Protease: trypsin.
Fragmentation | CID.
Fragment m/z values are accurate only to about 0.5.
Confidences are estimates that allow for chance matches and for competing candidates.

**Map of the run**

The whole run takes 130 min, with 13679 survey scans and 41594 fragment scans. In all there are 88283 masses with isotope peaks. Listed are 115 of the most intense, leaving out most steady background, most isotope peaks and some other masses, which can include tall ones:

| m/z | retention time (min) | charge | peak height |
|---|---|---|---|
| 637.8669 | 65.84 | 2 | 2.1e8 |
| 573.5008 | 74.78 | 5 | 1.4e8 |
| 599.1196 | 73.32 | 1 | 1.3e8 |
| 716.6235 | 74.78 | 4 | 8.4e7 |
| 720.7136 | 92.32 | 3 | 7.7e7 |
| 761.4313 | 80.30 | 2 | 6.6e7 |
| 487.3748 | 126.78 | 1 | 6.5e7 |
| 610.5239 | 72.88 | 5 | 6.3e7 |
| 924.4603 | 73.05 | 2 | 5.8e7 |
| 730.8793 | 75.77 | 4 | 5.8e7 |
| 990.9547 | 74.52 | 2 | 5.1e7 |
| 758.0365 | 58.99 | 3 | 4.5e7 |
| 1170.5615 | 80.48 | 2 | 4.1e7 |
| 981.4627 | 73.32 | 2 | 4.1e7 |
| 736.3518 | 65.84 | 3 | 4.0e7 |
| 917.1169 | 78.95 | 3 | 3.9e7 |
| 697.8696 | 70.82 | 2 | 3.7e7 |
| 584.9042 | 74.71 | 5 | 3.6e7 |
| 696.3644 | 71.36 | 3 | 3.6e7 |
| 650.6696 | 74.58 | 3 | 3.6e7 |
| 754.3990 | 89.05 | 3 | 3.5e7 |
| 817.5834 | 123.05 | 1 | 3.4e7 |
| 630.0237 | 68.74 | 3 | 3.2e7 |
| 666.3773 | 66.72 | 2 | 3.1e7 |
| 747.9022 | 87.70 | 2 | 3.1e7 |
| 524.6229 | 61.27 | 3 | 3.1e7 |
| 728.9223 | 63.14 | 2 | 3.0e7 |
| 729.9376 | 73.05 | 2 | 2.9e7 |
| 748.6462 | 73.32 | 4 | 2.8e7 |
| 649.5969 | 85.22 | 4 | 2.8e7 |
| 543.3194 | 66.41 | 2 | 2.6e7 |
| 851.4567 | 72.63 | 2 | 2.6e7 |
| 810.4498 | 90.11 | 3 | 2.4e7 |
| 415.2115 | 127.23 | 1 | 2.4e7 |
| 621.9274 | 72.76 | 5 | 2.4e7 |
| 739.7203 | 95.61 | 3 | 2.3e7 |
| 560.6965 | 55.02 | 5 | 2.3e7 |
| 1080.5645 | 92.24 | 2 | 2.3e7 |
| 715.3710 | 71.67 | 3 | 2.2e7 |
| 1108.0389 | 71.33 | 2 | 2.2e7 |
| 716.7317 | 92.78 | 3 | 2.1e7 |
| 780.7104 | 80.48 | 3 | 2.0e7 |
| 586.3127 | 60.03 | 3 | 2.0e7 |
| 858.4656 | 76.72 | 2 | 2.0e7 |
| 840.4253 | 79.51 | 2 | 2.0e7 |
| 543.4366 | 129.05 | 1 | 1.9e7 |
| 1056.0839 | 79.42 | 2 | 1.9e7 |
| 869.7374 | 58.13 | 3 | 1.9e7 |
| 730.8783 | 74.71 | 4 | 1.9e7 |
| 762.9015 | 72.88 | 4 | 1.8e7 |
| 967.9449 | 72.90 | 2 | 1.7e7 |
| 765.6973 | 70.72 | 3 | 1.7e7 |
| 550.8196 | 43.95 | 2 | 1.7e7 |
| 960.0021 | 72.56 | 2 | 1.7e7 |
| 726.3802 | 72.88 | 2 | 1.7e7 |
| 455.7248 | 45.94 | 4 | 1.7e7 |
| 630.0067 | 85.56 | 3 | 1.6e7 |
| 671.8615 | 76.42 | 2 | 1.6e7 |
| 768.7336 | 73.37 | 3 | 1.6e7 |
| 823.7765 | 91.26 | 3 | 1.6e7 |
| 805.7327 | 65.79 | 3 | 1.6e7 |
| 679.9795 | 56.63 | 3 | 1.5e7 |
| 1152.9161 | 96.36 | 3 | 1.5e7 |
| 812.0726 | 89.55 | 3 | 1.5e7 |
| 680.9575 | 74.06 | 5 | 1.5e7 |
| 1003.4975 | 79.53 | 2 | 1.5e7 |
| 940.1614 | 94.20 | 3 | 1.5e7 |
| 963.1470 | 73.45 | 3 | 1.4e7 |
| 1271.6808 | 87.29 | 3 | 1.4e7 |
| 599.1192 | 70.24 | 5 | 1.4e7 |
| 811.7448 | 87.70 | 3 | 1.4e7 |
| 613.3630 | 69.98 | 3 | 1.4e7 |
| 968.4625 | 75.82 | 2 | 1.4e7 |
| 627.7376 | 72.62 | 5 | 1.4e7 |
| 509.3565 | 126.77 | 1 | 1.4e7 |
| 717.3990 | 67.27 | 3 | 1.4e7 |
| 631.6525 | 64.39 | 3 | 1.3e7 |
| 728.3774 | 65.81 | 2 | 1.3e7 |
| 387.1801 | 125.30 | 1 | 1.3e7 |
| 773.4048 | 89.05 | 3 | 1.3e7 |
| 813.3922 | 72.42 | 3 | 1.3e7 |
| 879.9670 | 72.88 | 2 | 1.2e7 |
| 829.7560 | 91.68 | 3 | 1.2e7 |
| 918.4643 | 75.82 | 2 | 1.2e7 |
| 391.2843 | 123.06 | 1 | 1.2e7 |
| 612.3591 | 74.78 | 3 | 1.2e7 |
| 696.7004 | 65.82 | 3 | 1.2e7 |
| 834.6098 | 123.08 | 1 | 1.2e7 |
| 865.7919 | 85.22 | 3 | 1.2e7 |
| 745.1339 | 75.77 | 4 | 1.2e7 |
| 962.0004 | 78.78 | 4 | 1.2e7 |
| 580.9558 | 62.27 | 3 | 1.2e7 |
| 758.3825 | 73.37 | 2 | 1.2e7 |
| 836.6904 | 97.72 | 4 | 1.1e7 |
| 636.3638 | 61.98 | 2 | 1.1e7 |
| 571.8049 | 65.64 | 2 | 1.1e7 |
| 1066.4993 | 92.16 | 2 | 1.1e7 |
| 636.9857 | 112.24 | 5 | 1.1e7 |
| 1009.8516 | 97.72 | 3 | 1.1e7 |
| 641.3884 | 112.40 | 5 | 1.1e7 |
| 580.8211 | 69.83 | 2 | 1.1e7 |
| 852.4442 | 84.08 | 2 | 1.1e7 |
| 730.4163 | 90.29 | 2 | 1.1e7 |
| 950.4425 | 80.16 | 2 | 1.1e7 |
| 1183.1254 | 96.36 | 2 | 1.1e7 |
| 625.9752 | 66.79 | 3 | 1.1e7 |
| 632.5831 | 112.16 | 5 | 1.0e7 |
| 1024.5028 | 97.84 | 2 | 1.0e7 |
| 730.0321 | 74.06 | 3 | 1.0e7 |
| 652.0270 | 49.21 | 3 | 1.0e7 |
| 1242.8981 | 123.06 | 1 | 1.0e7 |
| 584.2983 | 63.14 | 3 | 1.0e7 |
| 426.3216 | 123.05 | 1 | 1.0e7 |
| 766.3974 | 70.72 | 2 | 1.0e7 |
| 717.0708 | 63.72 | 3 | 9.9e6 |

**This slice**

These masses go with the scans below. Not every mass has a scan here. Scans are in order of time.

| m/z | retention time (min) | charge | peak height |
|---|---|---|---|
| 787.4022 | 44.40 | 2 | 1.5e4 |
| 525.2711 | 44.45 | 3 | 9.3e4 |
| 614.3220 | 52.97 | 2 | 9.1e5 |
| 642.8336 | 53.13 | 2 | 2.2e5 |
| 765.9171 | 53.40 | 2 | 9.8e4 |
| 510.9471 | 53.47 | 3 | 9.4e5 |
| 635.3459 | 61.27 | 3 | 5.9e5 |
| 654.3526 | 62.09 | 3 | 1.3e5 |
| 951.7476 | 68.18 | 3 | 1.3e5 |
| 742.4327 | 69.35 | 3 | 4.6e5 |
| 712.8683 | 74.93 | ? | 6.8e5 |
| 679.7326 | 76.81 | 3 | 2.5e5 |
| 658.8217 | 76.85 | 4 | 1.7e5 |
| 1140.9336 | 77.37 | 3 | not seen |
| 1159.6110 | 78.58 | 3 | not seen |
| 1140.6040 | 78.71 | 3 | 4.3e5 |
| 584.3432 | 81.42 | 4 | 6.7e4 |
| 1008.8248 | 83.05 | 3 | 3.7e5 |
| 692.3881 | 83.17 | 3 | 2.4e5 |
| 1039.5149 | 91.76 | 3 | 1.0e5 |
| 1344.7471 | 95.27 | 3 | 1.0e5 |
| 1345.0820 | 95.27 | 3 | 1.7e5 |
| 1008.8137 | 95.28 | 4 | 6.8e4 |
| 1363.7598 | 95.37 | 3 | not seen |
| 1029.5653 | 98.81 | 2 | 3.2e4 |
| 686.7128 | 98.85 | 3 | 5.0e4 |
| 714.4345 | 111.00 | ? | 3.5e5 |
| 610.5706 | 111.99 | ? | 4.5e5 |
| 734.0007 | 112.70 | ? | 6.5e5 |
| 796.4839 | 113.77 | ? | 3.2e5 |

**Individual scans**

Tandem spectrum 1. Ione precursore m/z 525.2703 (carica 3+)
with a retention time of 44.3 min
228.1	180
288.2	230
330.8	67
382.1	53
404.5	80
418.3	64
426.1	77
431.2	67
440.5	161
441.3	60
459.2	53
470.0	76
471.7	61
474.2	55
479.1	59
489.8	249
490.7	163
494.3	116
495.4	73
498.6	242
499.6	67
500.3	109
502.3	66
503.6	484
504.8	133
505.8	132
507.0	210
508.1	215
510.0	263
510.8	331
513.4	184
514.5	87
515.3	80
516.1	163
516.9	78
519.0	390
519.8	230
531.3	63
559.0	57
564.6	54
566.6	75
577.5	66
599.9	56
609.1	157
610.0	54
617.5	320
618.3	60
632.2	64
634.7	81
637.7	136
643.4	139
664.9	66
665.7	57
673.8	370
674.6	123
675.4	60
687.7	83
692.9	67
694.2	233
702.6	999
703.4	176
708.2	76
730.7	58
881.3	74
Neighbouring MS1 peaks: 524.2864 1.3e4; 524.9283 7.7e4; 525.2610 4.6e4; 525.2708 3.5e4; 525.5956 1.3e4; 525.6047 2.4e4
Interpretation: (cam)-IGITNHDEYSLVR
Estimated confidence: more likely than not, 65%
Peaks accounted for: b2 228.1, y4 474.2, y8^2 510.0, y10^2 617.5, y11^2 673.8, y12^2 702.6, y7 881.3

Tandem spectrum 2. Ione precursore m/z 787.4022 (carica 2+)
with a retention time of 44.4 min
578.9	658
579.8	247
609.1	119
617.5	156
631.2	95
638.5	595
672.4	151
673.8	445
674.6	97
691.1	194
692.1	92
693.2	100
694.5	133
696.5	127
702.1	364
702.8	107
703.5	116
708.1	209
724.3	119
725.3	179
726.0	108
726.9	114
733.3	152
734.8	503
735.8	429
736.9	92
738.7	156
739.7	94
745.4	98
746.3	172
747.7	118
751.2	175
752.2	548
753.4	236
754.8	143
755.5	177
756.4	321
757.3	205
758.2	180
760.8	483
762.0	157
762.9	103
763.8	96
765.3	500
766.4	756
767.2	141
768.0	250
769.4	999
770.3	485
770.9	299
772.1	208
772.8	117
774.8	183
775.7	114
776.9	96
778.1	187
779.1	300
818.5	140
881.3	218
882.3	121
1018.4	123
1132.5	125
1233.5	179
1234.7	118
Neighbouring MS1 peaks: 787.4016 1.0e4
Interpretation: (cam)-IGITNHDEYSLVR
Estimated confidence: more likely than not, 80%
Peaks accounted for: y10^2 617.5, y11^2 673.8, y6 766.4, y6+i 767.2, y7 881.3, y7+i 882.3, y8 1018.4, y9 1132.5, y10 1233.5, y10+i 1234.7

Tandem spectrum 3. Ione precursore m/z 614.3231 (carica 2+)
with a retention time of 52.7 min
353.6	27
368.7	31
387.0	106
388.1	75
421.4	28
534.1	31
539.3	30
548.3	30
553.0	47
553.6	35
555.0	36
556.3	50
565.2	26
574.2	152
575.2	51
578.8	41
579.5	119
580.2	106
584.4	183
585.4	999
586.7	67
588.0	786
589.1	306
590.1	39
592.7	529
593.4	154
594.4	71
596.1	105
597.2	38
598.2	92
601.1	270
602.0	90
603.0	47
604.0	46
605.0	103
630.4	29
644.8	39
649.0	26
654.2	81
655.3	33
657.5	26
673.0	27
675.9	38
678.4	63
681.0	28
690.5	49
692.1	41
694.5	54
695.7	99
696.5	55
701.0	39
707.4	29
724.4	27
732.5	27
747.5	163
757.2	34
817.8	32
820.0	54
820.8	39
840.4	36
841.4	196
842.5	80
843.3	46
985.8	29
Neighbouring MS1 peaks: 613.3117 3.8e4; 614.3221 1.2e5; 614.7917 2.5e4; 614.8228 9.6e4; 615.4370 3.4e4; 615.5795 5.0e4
Interpretation: VGDDPAVWQLK
Estimated confidence: highly likely, 90%
Peaks accounted for: b4 387.0, y3 388.1, y4-H2O 556.3, y4 574.2, y4+i 575.2, parent-H2O^2 605.0, b7 654.2, b8 840.4, y7 841.4, y7+i 842.5

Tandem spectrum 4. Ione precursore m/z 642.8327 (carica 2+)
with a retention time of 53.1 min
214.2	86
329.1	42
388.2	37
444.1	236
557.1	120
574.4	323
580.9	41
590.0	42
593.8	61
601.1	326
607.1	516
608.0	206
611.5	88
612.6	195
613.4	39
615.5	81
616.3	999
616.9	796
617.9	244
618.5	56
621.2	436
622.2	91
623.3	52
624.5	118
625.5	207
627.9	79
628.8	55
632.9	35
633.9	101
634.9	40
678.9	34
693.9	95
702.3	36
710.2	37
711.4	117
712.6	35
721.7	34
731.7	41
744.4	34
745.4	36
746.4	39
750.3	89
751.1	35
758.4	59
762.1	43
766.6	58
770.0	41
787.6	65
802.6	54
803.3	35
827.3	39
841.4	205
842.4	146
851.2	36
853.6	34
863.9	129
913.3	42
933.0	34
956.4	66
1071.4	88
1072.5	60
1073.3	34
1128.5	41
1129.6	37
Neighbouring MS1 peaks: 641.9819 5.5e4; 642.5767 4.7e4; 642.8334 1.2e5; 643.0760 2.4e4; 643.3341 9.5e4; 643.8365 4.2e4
Against scan 3, the neutral mass is about 57.02 Da heavier. Shared peaks include scan 3's y3, y4 and y7. Moved by the same mass: that scan's b4 to 444.1, b7 to 711.4.
Interpretation: (cam)-VGDDPAVWQLK
Estimated confidence: highly likely, 85%
Peaks accounted for: b2 214.2, b3 329.1, y3 388.2, b4 444.1, y4 574.4, parent-H2O^2 633.9, b7 711.4, y6 744.4, y7 841.4, y8 956.4, y9 1071.4, y9+i 1072.5, y10 1128.5

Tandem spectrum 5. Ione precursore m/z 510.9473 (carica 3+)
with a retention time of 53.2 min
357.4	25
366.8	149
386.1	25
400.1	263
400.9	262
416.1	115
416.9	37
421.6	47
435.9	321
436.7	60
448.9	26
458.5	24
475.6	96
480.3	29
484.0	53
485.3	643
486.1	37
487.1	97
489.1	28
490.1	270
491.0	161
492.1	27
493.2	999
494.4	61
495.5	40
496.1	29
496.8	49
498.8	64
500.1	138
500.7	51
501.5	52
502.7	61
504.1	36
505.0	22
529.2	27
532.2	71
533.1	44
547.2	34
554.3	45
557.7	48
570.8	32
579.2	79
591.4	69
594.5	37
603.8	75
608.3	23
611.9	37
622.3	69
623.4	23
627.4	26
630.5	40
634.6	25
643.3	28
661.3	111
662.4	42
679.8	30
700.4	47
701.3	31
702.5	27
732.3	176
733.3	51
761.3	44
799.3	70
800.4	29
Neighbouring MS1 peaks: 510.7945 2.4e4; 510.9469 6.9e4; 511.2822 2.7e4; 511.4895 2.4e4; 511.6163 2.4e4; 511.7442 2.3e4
Interpretation: GRLLPYVAEDELR
Estimated confidence: almost certain, 99%
Peaks accounted for: y6^2 366.8, b7^2 or y3-NH3 400.1, y7^2 416.1, b8^2 435.9, b9^2 500.1, y4 532.2, y5 661.3, y5+i 662.4, b6 700.4, y6 732.3, y6+i 733.3, b7 799.3, b7+i 800.4

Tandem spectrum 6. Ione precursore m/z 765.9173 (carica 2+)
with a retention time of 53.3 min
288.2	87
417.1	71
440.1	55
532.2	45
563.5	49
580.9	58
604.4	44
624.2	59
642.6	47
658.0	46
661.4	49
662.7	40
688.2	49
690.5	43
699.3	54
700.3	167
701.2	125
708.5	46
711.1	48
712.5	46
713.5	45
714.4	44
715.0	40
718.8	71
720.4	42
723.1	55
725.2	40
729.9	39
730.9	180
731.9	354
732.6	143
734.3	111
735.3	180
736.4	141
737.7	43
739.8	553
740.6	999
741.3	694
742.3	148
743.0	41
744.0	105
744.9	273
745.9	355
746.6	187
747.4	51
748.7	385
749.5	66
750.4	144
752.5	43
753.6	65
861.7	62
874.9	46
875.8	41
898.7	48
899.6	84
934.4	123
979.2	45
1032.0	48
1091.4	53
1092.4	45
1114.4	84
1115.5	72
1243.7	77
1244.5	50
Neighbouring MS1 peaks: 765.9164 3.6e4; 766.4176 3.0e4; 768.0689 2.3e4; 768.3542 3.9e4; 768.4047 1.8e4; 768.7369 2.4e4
Same neutral mass as scan 5, in a different charge state and at about the same time. The peaks in common include that scan's b6, y4, y5 and y6.
Interpretation: GRLLPYVAEDELR
Estimated confidence: highly likely, 90%
Peaks accounted for: y2 288.2, y3 417.1, y4 532.2, y5 661.4, b6 700.3, y6 731.9, y9 1091.4, y9+i 1092.4, b10 1114.4, b10+i 1115.5, b11 1243.7, b11+i 1244.5

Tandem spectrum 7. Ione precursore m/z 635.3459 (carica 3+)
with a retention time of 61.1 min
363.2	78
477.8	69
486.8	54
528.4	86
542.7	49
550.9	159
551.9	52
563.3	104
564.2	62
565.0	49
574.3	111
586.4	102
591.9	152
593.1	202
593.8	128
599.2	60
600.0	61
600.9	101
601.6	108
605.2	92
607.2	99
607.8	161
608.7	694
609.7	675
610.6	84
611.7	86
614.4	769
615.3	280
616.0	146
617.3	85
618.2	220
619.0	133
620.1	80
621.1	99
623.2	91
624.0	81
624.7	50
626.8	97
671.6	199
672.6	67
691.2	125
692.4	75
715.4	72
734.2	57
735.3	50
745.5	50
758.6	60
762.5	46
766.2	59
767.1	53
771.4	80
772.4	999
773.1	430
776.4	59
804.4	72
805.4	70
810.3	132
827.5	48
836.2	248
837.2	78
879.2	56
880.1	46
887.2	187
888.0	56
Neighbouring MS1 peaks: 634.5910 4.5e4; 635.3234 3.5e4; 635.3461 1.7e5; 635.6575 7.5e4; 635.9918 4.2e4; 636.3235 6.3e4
Interpretation: RPTAAFISQQLQSLESK
Estimated confidence: almost certain, 98%
Peaks accounted for: y3 363.2, b9^2 486.8, b10^2 550.9, y5 563.3, y10^2 574.3, b11^2 607.8, b12^2 671.6, y6 691.2, b14^2 771.4, y7 804.4, b15^2 836.2

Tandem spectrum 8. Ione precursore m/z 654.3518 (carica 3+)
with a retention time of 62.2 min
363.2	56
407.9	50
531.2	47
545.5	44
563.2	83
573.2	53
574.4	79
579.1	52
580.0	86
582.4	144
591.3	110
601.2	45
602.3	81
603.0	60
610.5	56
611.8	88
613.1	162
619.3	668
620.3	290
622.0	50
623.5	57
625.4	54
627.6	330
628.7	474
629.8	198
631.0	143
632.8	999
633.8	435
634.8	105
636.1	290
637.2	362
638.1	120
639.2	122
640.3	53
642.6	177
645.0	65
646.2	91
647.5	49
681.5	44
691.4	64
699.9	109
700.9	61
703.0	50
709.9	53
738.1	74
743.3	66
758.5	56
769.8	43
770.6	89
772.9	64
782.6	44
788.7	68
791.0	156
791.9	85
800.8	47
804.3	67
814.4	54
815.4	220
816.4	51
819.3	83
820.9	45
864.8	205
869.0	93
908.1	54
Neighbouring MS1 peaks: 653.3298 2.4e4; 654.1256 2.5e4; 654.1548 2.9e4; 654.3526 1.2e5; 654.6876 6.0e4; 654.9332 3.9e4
Interpretation: (cam)-RPTAAFISQQLQSLESK
Estimated confidence: about even, 50%
Peaks accounted for: y3 363.2, y5 563.2, y10^2 574.4, y11^2 631.0, b11^2 636.1, y6 691.4, b12^2 699.9, b14-H2O^2 791.0, y7 804.3, b7 814.4, b15^2 864.8, b16^2 908.1

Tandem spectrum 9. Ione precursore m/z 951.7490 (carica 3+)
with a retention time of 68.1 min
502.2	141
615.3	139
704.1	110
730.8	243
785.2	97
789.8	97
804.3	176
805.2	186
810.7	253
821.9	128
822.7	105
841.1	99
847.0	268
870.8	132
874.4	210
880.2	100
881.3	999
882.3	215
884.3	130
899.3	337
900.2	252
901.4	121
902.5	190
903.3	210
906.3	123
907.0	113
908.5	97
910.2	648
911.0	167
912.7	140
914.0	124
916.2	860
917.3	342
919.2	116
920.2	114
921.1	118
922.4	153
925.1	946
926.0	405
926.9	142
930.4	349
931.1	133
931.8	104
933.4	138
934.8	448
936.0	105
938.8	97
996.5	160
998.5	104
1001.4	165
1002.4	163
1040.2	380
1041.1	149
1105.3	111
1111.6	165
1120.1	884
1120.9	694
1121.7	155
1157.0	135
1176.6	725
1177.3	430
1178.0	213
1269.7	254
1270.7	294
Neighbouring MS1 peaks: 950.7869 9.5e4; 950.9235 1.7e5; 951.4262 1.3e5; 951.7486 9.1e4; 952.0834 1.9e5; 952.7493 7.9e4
Interpretation: N(deam)SLWIC(cam)SNEEC(cam)PGEC(cam)LVTGQSHFK
Estimated confidence: highly likely, 85%
Peaks accounted for: b4 502.2, b5 615.3, y7 804.3, y14^2 810.7, y8 903.3, y17^2 996.5, y18^2 1040.2, b9 1105.3, y19^2 1120.1, y10 1176.6, y21^2 1269.7

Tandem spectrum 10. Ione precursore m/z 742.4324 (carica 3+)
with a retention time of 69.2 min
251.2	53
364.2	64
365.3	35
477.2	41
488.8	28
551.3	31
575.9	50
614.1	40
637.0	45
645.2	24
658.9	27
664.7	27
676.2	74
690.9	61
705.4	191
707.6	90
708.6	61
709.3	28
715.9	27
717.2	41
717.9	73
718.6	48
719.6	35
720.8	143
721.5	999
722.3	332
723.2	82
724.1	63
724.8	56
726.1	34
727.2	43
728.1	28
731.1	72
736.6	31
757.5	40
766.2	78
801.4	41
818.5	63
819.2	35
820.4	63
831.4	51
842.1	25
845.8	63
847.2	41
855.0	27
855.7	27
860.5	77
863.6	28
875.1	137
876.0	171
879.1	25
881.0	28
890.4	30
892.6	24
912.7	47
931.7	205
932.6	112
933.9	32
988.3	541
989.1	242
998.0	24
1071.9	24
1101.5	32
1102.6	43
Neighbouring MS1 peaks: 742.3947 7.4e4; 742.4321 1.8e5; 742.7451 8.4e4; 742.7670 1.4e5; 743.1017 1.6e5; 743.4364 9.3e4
Interpretation: IHLISMQSTIPYALRIQLK
Estimated confidence: highly likely, 90%
Peaks accounted for: b2 251.2, b3 364.2, b4 477.2, y13^2 766.2, y14^2 831.4, y15^2 875.1, y16^2 931.7, y17^2 988.3, y9 1101.5

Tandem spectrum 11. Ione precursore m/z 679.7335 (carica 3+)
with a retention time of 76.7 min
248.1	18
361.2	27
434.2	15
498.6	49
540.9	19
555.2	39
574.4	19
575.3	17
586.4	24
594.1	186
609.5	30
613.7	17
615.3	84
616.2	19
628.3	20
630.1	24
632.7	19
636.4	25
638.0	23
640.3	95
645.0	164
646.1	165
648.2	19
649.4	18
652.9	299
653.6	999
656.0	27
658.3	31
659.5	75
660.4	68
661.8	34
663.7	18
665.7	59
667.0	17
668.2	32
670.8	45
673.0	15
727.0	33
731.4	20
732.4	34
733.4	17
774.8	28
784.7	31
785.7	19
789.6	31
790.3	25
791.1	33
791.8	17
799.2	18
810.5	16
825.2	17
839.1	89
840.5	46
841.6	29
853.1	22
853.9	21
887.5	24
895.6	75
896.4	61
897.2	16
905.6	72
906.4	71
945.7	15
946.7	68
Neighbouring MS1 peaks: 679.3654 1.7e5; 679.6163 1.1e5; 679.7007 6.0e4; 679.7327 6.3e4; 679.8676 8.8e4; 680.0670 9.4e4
Interpretation: RELQNLIGAINQLNVLTK
Estimated confidence: highly likely, 90%
Peaks accounted for: y3 361.2, b13^2 732.4, b14^2 789.6, b15^2 839.1, b16^2 895.6

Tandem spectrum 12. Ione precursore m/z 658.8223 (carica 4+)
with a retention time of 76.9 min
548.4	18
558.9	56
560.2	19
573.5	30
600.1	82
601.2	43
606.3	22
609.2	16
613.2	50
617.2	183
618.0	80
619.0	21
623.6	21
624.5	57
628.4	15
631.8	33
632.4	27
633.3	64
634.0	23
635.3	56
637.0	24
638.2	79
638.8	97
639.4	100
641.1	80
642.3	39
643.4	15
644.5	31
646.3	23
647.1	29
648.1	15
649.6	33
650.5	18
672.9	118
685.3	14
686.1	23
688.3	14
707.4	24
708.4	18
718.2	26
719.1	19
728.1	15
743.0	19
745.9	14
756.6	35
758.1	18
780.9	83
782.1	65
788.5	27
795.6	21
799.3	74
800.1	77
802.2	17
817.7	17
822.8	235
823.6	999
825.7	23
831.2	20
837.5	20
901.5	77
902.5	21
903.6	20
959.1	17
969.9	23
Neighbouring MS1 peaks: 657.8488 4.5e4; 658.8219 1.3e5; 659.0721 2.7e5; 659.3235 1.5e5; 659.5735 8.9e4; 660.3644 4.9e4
Interpretation: ERARGEELDEDLFLQLTGGHEAF
Estimated confidence: almost certain, 99%
Peaks accounted for: y6 617.2, b16^3 639.4, b17^3 672.9, b13^2 780.9

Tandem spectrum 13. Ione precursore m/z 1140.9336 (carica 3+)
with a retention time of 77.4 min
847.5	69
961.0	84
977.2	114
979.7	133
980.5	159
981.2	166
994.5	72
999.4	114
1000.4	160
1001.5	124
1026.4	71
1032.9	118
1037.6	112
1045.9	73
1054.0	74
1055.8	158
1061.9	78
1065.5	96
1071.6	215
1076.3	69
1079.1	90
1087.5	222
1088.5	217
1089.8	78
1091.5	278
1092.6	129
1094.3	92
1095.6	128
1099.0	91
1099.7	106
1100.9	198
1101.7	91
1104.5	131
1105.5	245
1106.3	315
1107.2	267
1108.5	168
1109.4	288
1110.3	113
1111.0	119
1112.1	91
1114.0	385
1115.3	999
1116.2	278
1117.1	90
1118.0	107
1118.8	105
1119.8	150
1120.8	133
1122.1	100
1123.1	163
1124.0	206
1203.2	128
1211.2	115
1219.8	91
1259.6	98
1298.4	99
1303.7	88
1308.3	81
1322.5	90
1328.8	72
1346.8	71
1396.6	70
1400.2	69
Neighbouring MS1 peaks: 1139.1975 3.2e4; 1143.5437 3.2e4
Interpretation: no confident match

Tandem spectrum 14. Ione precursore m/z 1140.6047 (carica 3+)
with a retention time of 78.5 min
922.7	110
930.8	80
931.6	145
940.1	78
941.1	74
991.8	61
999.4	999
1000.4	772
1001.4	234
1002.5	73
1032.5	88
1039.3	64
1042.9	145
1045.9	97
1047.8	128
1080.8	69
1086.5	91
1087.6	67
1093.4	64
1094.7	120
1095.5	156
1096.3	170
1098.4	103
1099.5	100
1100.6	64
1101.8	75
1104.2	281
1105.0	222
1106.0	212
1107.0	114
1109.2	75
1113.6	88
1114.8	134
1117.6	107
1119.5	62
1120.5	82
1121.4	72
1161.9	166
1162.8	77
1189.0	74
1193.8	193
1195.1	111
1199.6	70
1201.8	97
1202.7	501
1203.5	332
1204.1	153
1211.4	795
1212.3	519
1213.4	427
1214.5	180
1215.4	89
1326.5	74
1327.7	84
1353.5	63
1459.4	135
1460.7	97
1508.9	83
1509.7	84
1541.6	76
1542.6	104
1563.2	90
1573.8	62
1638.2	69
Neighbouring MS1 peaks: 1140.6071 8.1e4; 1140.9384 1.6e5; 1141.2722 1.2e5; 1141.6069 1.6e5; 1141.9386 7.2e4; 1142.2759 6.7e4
Interpretation: ANIGPHLTQVSVIQYGSINTIDVPWNVVQEK
Estimated confidence: highly likely, 90%
Peaks accounted for: b18^2 940.1, y8 999.4, y8+i 1000.4, y18^2 1045.9, b20^2 1047.8, b21^2 1104.2, b22^2 1161.9, y21^2 1195.1, b12-H2O 1199.6, b23^2 1211.4, y11 1326.5, b27^2 1459.4, b28^2 1508.9

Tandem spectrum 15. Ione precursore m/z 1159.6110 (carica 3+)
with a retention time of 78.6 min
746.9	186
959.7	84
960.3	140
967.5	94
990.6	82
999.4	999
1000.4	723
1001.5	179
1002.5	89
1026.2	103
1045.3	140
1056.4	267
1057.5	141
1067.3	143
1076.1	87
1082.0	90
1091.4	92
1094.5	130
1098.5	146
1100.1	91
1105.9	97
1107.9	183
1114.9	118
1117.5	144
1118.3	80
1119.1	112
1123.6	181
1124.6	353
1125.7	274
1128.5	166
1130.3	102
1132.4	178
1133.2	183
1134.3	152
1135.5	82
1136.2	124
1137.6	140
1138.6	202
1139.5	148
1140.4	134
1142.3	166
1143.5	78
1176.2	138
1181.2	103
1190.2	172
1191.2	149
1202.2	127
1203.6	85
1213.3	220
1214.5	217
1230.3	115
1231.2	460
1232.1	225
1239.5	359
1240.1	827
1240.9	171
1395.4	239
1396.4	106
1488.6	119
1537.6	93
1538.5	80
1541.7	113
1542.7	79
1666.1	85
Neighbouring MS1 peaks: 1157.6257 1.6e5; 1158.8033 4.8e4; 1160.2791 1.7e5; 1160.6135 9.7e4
Interpretation: not identified

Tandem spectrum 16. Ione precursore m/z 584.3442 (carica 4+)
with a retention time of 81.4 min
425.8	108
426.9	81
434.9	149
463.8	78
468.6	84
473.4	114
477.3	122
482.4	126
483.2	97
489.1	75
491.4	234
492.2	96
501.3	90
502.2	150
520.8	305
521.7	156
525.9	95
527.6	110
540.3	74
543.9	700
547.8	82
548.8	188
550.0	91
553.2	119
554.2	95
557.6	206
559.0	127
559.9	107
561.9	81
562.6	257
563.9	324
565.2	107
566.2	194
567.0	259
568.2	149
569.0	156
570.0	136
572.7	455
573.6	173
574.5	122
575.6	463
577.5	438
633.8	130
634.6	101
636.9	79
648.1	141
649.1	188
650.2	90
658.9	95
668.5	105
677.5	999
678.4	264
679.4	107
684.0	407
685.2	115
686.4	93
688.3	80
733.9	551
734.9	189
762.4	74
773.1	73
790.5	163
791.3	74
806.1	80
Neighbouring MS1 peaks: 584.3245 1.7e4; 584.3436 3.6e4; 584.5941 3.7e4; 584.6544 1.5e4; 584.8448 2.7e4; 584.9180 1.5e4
Interpretation: QKTLVGQLLSLLNSSPGPPTRK
Estimated confidence: highly likely, 90%
Peaks accounted for: y9^2 463.8, y4 501.3, y10^2 520.8, y11^2 577.5, b12^2 648.1, y13^2 677.5, y14^2 733.9, y15^2 790.5

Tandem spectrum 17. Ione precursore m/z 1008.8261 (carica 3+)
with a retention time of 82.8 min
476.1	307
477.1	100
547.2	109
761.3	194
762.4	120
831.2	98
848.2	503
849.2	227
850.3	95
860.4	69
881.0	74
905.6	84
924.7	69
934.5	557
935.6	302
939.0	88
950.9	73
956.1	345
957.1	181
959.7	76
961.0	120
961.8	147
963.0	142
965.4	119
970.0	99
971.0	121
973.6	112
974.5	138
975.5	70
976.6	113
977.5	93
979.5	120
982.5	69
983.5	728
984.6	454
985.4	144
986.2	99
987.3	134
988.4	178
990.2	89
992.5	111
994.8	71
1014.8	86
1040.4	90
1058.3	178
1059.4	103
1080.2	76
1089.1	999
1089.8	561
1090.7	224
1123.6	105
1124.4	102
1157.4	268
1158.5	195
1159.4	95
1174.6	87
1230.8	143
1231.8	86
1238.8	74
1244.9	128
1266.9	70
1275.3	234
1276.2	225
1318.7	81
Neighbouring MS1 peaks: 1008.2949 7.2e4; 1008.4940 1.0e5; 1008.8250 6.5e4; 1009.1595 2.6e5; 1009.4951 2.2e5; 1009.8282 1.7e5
Interpretation: IFEC(cam)QGLPIVN(deam)GQC(cam)DPYATVTLAGPFR
Estimated confidence: more likely than not, 65%
Alternatives: IFEC(cam)QGLPIVNGQ(deam)C(cam)DPYATVTLAGPFR [less likely, 10%]
The peaks do not settle the modification site.
Peaks accounted for (best match): y4 476.1, y4+i 477.1, y5 547.2, y7 761.3, y7+i 762.4, b7-NH3 831.2, b7 or y15^2 848.2, y8 860.4, y17^2 934.5, y18^2 983.5, y19^2 or b9-H2O 1040.4, b9 1058.3, b9+i 1059.4, y20^2 1089.1, b20-H2O^2 1123.6, b10 1157.4, b10+i 1158.5, b23^2 1275.3

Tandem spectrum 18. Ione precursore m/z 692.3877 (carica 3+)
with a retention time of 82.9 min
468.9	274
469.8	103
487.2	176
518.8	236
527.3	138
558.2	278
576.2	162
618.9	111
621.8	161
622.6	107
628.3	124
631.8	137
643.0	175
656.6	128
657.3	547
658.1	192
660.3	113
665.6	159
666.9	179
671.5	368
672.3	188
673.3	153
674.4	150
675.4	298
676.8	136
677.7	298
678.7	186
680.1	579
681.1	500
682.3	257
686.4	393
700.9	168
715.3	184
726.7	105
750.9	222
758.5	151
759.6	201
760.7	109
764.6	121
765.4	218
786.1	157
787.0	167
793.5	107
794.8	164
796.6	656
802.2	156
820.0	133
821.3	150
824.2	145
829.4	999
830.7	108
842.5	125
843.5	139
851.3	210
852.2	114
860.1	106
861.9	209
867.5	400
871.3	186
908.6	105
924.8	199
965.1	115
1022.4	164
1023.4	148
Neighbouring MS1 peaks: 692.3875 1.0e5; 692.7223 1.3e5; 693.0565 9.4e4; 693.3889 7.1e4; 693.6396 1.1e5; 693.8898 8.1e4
Interpretation: QVETIRNLVDSYVAIINK
Estimated confidence: almost certain, 98%
Peaks accounted for: y4 487.2, b9^2 527.3, y5 558.2, b11^2 628.3, y6 657.3, y6+i 658.1, parent-H2O^3 686.4, b13^2 759.6, y15^2 860.1, y16^2 924.8, b17^2 or y17-H2O^2 965.1, y9 1022.4

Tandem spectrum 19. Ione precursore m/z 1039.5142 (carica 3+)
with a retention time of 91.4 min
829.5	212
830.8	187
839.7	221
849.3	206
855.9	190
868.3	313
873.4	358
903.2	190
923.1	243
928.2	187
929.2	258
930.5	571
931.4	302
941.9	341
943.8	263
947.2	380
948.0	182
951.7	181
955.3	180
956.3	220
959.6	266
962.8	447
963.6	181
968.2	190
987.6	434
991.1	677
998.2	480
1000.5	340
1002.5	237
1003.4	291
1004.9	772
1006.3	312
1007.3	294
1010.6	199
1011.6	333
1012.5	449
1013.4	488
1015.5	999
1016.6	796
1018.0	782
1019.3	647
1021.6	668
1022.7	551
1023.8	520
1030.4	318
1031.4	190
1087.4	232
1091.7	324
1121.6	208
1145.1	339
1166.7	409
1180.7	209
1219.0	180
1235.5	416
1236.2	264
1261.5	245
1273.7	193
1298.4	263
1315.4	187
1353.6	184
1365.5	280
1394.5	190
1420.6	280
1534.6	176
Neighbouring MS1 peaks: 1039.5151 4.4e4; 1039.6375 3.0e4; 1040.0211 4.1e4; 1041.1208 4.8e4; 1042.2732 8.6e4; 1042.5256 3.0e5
Interpretation: unknown

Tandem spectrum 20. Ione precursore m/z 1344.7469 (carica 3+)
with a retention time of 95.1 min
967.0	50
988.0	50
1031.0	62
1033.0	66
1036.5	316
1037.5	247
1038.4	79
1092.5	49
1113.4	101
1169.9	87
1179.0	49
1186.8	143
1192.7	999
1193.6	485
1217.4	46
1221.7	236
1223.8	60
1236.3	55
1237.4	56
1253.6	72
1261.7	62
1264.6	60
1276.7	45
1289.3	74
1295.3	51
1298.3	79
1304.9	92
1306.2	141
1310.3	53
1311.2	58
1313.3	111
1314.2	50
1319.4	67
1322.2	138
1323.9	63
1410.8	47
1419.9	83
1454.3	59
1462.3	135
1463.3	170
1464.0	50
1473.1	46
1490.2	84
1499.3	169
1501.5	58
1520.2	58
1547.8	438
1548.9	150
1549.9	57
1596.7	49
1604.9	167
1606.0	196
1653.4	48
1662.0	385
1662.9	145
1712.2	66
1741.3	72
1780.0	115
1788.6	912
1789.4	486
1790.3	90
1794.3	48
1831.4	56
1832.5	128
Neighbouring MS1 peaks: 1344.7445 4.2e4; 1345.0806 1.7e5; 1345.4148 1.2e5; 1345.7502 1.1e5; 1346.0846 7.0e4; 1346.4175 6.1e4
Interpretation: LGSLSPGVLDGLSQLQELYLQNNDLKSLPPGLLLPTTK
Estimated confidence: highly likely, 90%
Peaks accounted for: y10 1036.5, y10+i 1037.5, y20^2 1113.4, y21^2 1169.9, y33^3 1192.7, y34^3 1221.7, y23^2 1298.3, b15-H2O 1419.9, y26^2 1462.3, b28-NH3^2 or b28-H2O^2 1490.2, y29^2 1604.9, y34^2 1831.4

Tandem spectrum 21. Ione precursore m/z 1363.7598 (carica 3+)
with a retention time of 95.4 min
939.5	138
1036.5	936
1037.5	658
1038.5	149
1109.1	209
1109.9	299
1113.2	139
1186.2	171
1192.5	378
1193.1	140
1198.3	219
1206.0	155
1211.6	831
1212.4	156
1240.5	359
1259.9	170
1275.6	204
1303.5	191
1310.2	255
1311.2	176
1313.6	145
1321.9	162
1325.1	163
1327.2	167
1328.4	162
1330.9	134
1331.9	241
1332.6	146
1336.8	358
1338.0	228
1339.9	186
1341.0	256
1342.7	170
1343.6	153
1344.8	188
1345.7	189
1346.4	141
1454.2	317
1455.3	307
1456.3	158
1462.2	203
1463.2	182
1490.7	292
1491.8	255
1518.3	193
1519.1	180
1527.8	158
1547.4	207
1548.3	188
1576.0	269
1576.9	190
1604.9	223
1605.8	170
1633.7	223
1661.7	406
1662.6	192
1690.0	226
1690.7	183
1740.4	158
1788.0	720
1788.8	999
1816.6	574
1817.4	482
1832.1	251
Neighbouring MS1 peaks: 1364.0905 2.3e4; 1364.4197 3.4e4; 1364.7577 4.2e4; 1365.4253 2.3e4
Interpretation: (cam)-LGSLSPGVLDGLSQLQELYLQNNDLKSLPPGLLLPTTK
Estimated confidence: less likely, 20%
Alternatives: LGSLSPGVLDGLSQLQE(cam)LYLQNNDLKSLPPGLLLPTTK [less likely, 5%]
The peaks do not settle the modification site.
Peaks accounted for (best match): y9 939.5, y10 1036.5, y10+i 1037.5, y20^2 1113.2, y33^3 or b22^2 1192.5, b23-H2O^2 1240.5, b28^2 1527.8, y28^2 1547.4, b29^2 or y15-NH3 1576.0, y29^2 or b16-H2O 1604.9, y30^2 1661.7, y16-NH3 1690.0, y33^2 1788.0

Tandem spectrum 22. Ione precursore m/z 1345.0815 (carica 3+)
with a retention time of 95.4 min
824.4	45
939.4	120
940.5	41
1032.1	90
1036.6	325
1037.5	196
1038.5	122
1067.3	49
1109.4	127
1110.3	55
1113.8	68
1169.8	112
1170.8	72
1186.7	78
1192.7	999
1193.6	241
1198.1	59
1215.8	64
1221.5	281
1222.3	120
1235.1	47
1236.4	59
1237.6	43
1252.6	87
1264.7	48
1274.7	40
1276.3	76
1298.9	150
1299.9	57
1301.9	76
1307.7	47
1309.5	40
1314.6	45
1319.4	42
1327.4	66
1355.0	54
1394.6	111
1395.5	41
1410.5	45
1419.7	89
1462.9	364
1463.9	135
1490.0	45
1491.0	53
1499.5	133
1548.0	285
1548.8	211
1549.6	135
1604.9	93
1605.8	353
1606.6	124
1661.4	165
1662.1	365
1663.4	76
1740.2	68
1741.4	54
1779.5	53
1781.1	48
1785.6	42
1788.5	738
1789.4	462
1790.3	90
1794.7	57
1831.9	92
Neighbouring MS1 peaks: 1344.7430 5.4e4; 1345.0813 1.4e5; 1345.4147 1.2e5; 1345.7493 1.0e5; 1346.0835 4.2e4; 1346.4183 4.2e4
Interpretation: LGSLSPGVLDGLSQLQELYLQNN(deam)DLKSLPPGLLLPTTK
Estimated confidence: less likely, 30%
Alternatives: LGSLSPGVLDGLSQLQELYLQN(deam)NDLKSLPPGLLLPTTK [less likely, 30%]; LGSLSPGVLDGLSQLQELYLQ(deam)NNDLKSLPPGLLLPTTK [less likely, 20%]
The peaks do not settle the modification site.
Peaks accounted for (best match): y9 or b10 939.4, y19^2 1032.1, y10 1036.6, y10+i 1037.5, b12 1109.4, b12+i 1110.3, y20^2 1113.8, y21^2 1169.8, y33^3 1192.7, b23^2 or y34^3 1221.5, y12 1236.4, y12+i 1237.6, y23^2 1298.9, b15-H2O or y25^2 1419.7, y26^2 1462.9, b28^2 1499.5, y28^2 or b29^2 1548.0, y29^2 1605.8, y30^2 1662.1, y33^2 1788.5, y34^2 1831.9

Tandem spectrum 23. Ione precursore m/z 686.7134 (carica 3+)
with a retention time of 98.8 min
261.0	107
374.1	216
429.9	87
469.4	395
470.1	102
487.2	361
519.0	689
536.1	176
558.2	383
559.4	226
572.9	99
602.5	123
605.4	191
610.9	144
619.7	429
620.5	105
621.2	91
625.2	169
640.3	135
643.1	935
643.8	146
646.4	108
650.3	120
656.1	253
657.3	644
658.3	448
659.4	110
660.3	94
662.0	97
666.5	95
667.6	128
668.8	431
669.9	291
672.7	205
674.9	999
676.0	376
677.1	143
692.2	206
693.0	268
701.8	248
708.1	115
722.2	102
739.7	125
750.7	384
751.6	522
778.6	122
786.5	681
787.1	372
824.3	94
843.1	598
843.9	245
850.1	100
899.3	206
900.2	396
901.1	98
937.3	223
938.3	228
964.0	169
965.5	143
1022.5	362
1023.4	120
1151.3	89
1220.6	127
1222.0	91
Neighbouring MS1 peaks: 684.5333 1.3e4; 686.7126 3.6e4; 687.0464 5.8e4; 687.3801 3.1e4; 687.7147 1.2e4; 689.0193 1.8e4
Against scan 18, the neutral mass is about 17.02 Da lighter. The peaks in common include that scan's y4, y5, y6 and y9. Shifted by that mass, divided by the ion's charge: that scan's b9^2 to 519.0, b11^2 to 619.7, b13^2 to 750.7.
Interpretation: (pyro)-QVETIRNLVDSYVAIINK
Estimated confidence: almost certain, 99%
Peaks accounted for: y2 261.0, y3 374.1, b8^2 469.4, y4 487.2, b9^2 519.0, b5-H2O 536.1, y5 558.2, b11^2 619.7, y6-NH3 640.3, y6 657.3, y12^2 674.9, b6-H2O or b12-H2O^2 692.2, b12^2 701.8, b13^2 750.7, b14^2 786.5, b7 824.3, b15^2 843.1, b16^2 899.3, b8 937.3, y9 1022.5, y9+i 1023.4, b10 1151.3

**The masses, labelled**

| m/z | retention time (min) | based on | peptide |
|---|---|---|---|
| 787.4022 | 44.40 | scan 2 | (cam)-IGITNHDEYSLVR (uncertain) |
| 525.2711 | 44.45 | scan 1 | (cam)-IGITNHDEYSLVR (uncertain) |
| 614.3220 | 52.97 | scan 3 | VGDDPAVWQLK |
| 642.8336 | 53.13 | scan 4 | (cam)-VGDDPAVWQLK |
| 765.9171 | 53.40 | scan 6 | GRLLPYVAEDELR |
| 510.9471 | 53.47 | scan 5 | GRLLPYVAEDELR |
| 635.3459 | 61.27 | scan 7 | RPTAAFISQQLQSLESK |
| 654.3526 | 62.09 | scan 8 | (cam)-RPTAAFISQQLQSLESK (only a guess) |
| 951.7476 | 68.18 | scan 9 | N(deam)SLWIC(cam)SNEEC(cam)PGEC(cam)LVTGQSHFK |
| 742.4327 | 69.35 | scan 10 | IHLISMQSTIPYALRIQLK |
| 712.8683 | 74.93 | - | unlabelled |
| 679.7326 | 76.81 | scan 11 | RELQNLIGAINQLNVLTK |
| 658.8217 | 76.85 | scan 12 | ERARGEELDEDLFLQLTGGHEAF |
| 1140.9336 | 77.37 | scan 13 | unlabelled |
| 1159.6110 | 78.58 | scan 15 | unlabelled |
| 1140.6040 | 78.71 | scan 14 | ANIGPHLTQVSVIQYGSINTIDVPWNVVQEK |
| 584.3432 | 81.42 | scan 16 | QKTLVGQLLSLLNSSPGPPTRK |
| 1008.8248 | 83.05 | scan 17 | IFEC(cam)QGLPIVN(deam)GQC(cam)DPYATVTLAGPFR (uncertain) |
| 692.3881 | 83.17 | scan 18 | QVETIRNLVDSYVAIINK |
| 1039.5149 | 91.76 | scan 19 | unlabelled |
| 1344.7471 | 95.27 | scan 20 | LGSLSPGVLDGLSQLQELYLQNNDLKSLPPGLLLPTTK |
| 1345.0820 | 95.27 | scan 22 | LGSLSPGVLDGLSQLQELYLQNN(deam)DLKSLPPGLLLPTTK (only a guess) |
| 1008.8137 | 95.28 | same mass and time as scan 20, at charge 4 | LGSLSPGVLDGLSQLQELYLQNNDLKSLPPGLLLPTTK |
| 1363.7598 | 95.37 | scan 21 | (cam)-LGSLSPGVLDGLSQLQELYLQNNDLKSLPPGLLLPTTK (only a guess) |
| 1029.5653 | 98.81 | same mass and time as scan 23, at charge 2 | (pyro)-QVETIRNLVDSYVAIINK |
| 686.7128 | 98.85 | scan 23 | (pyro)-QVETIRNLVDSYVAIINK |
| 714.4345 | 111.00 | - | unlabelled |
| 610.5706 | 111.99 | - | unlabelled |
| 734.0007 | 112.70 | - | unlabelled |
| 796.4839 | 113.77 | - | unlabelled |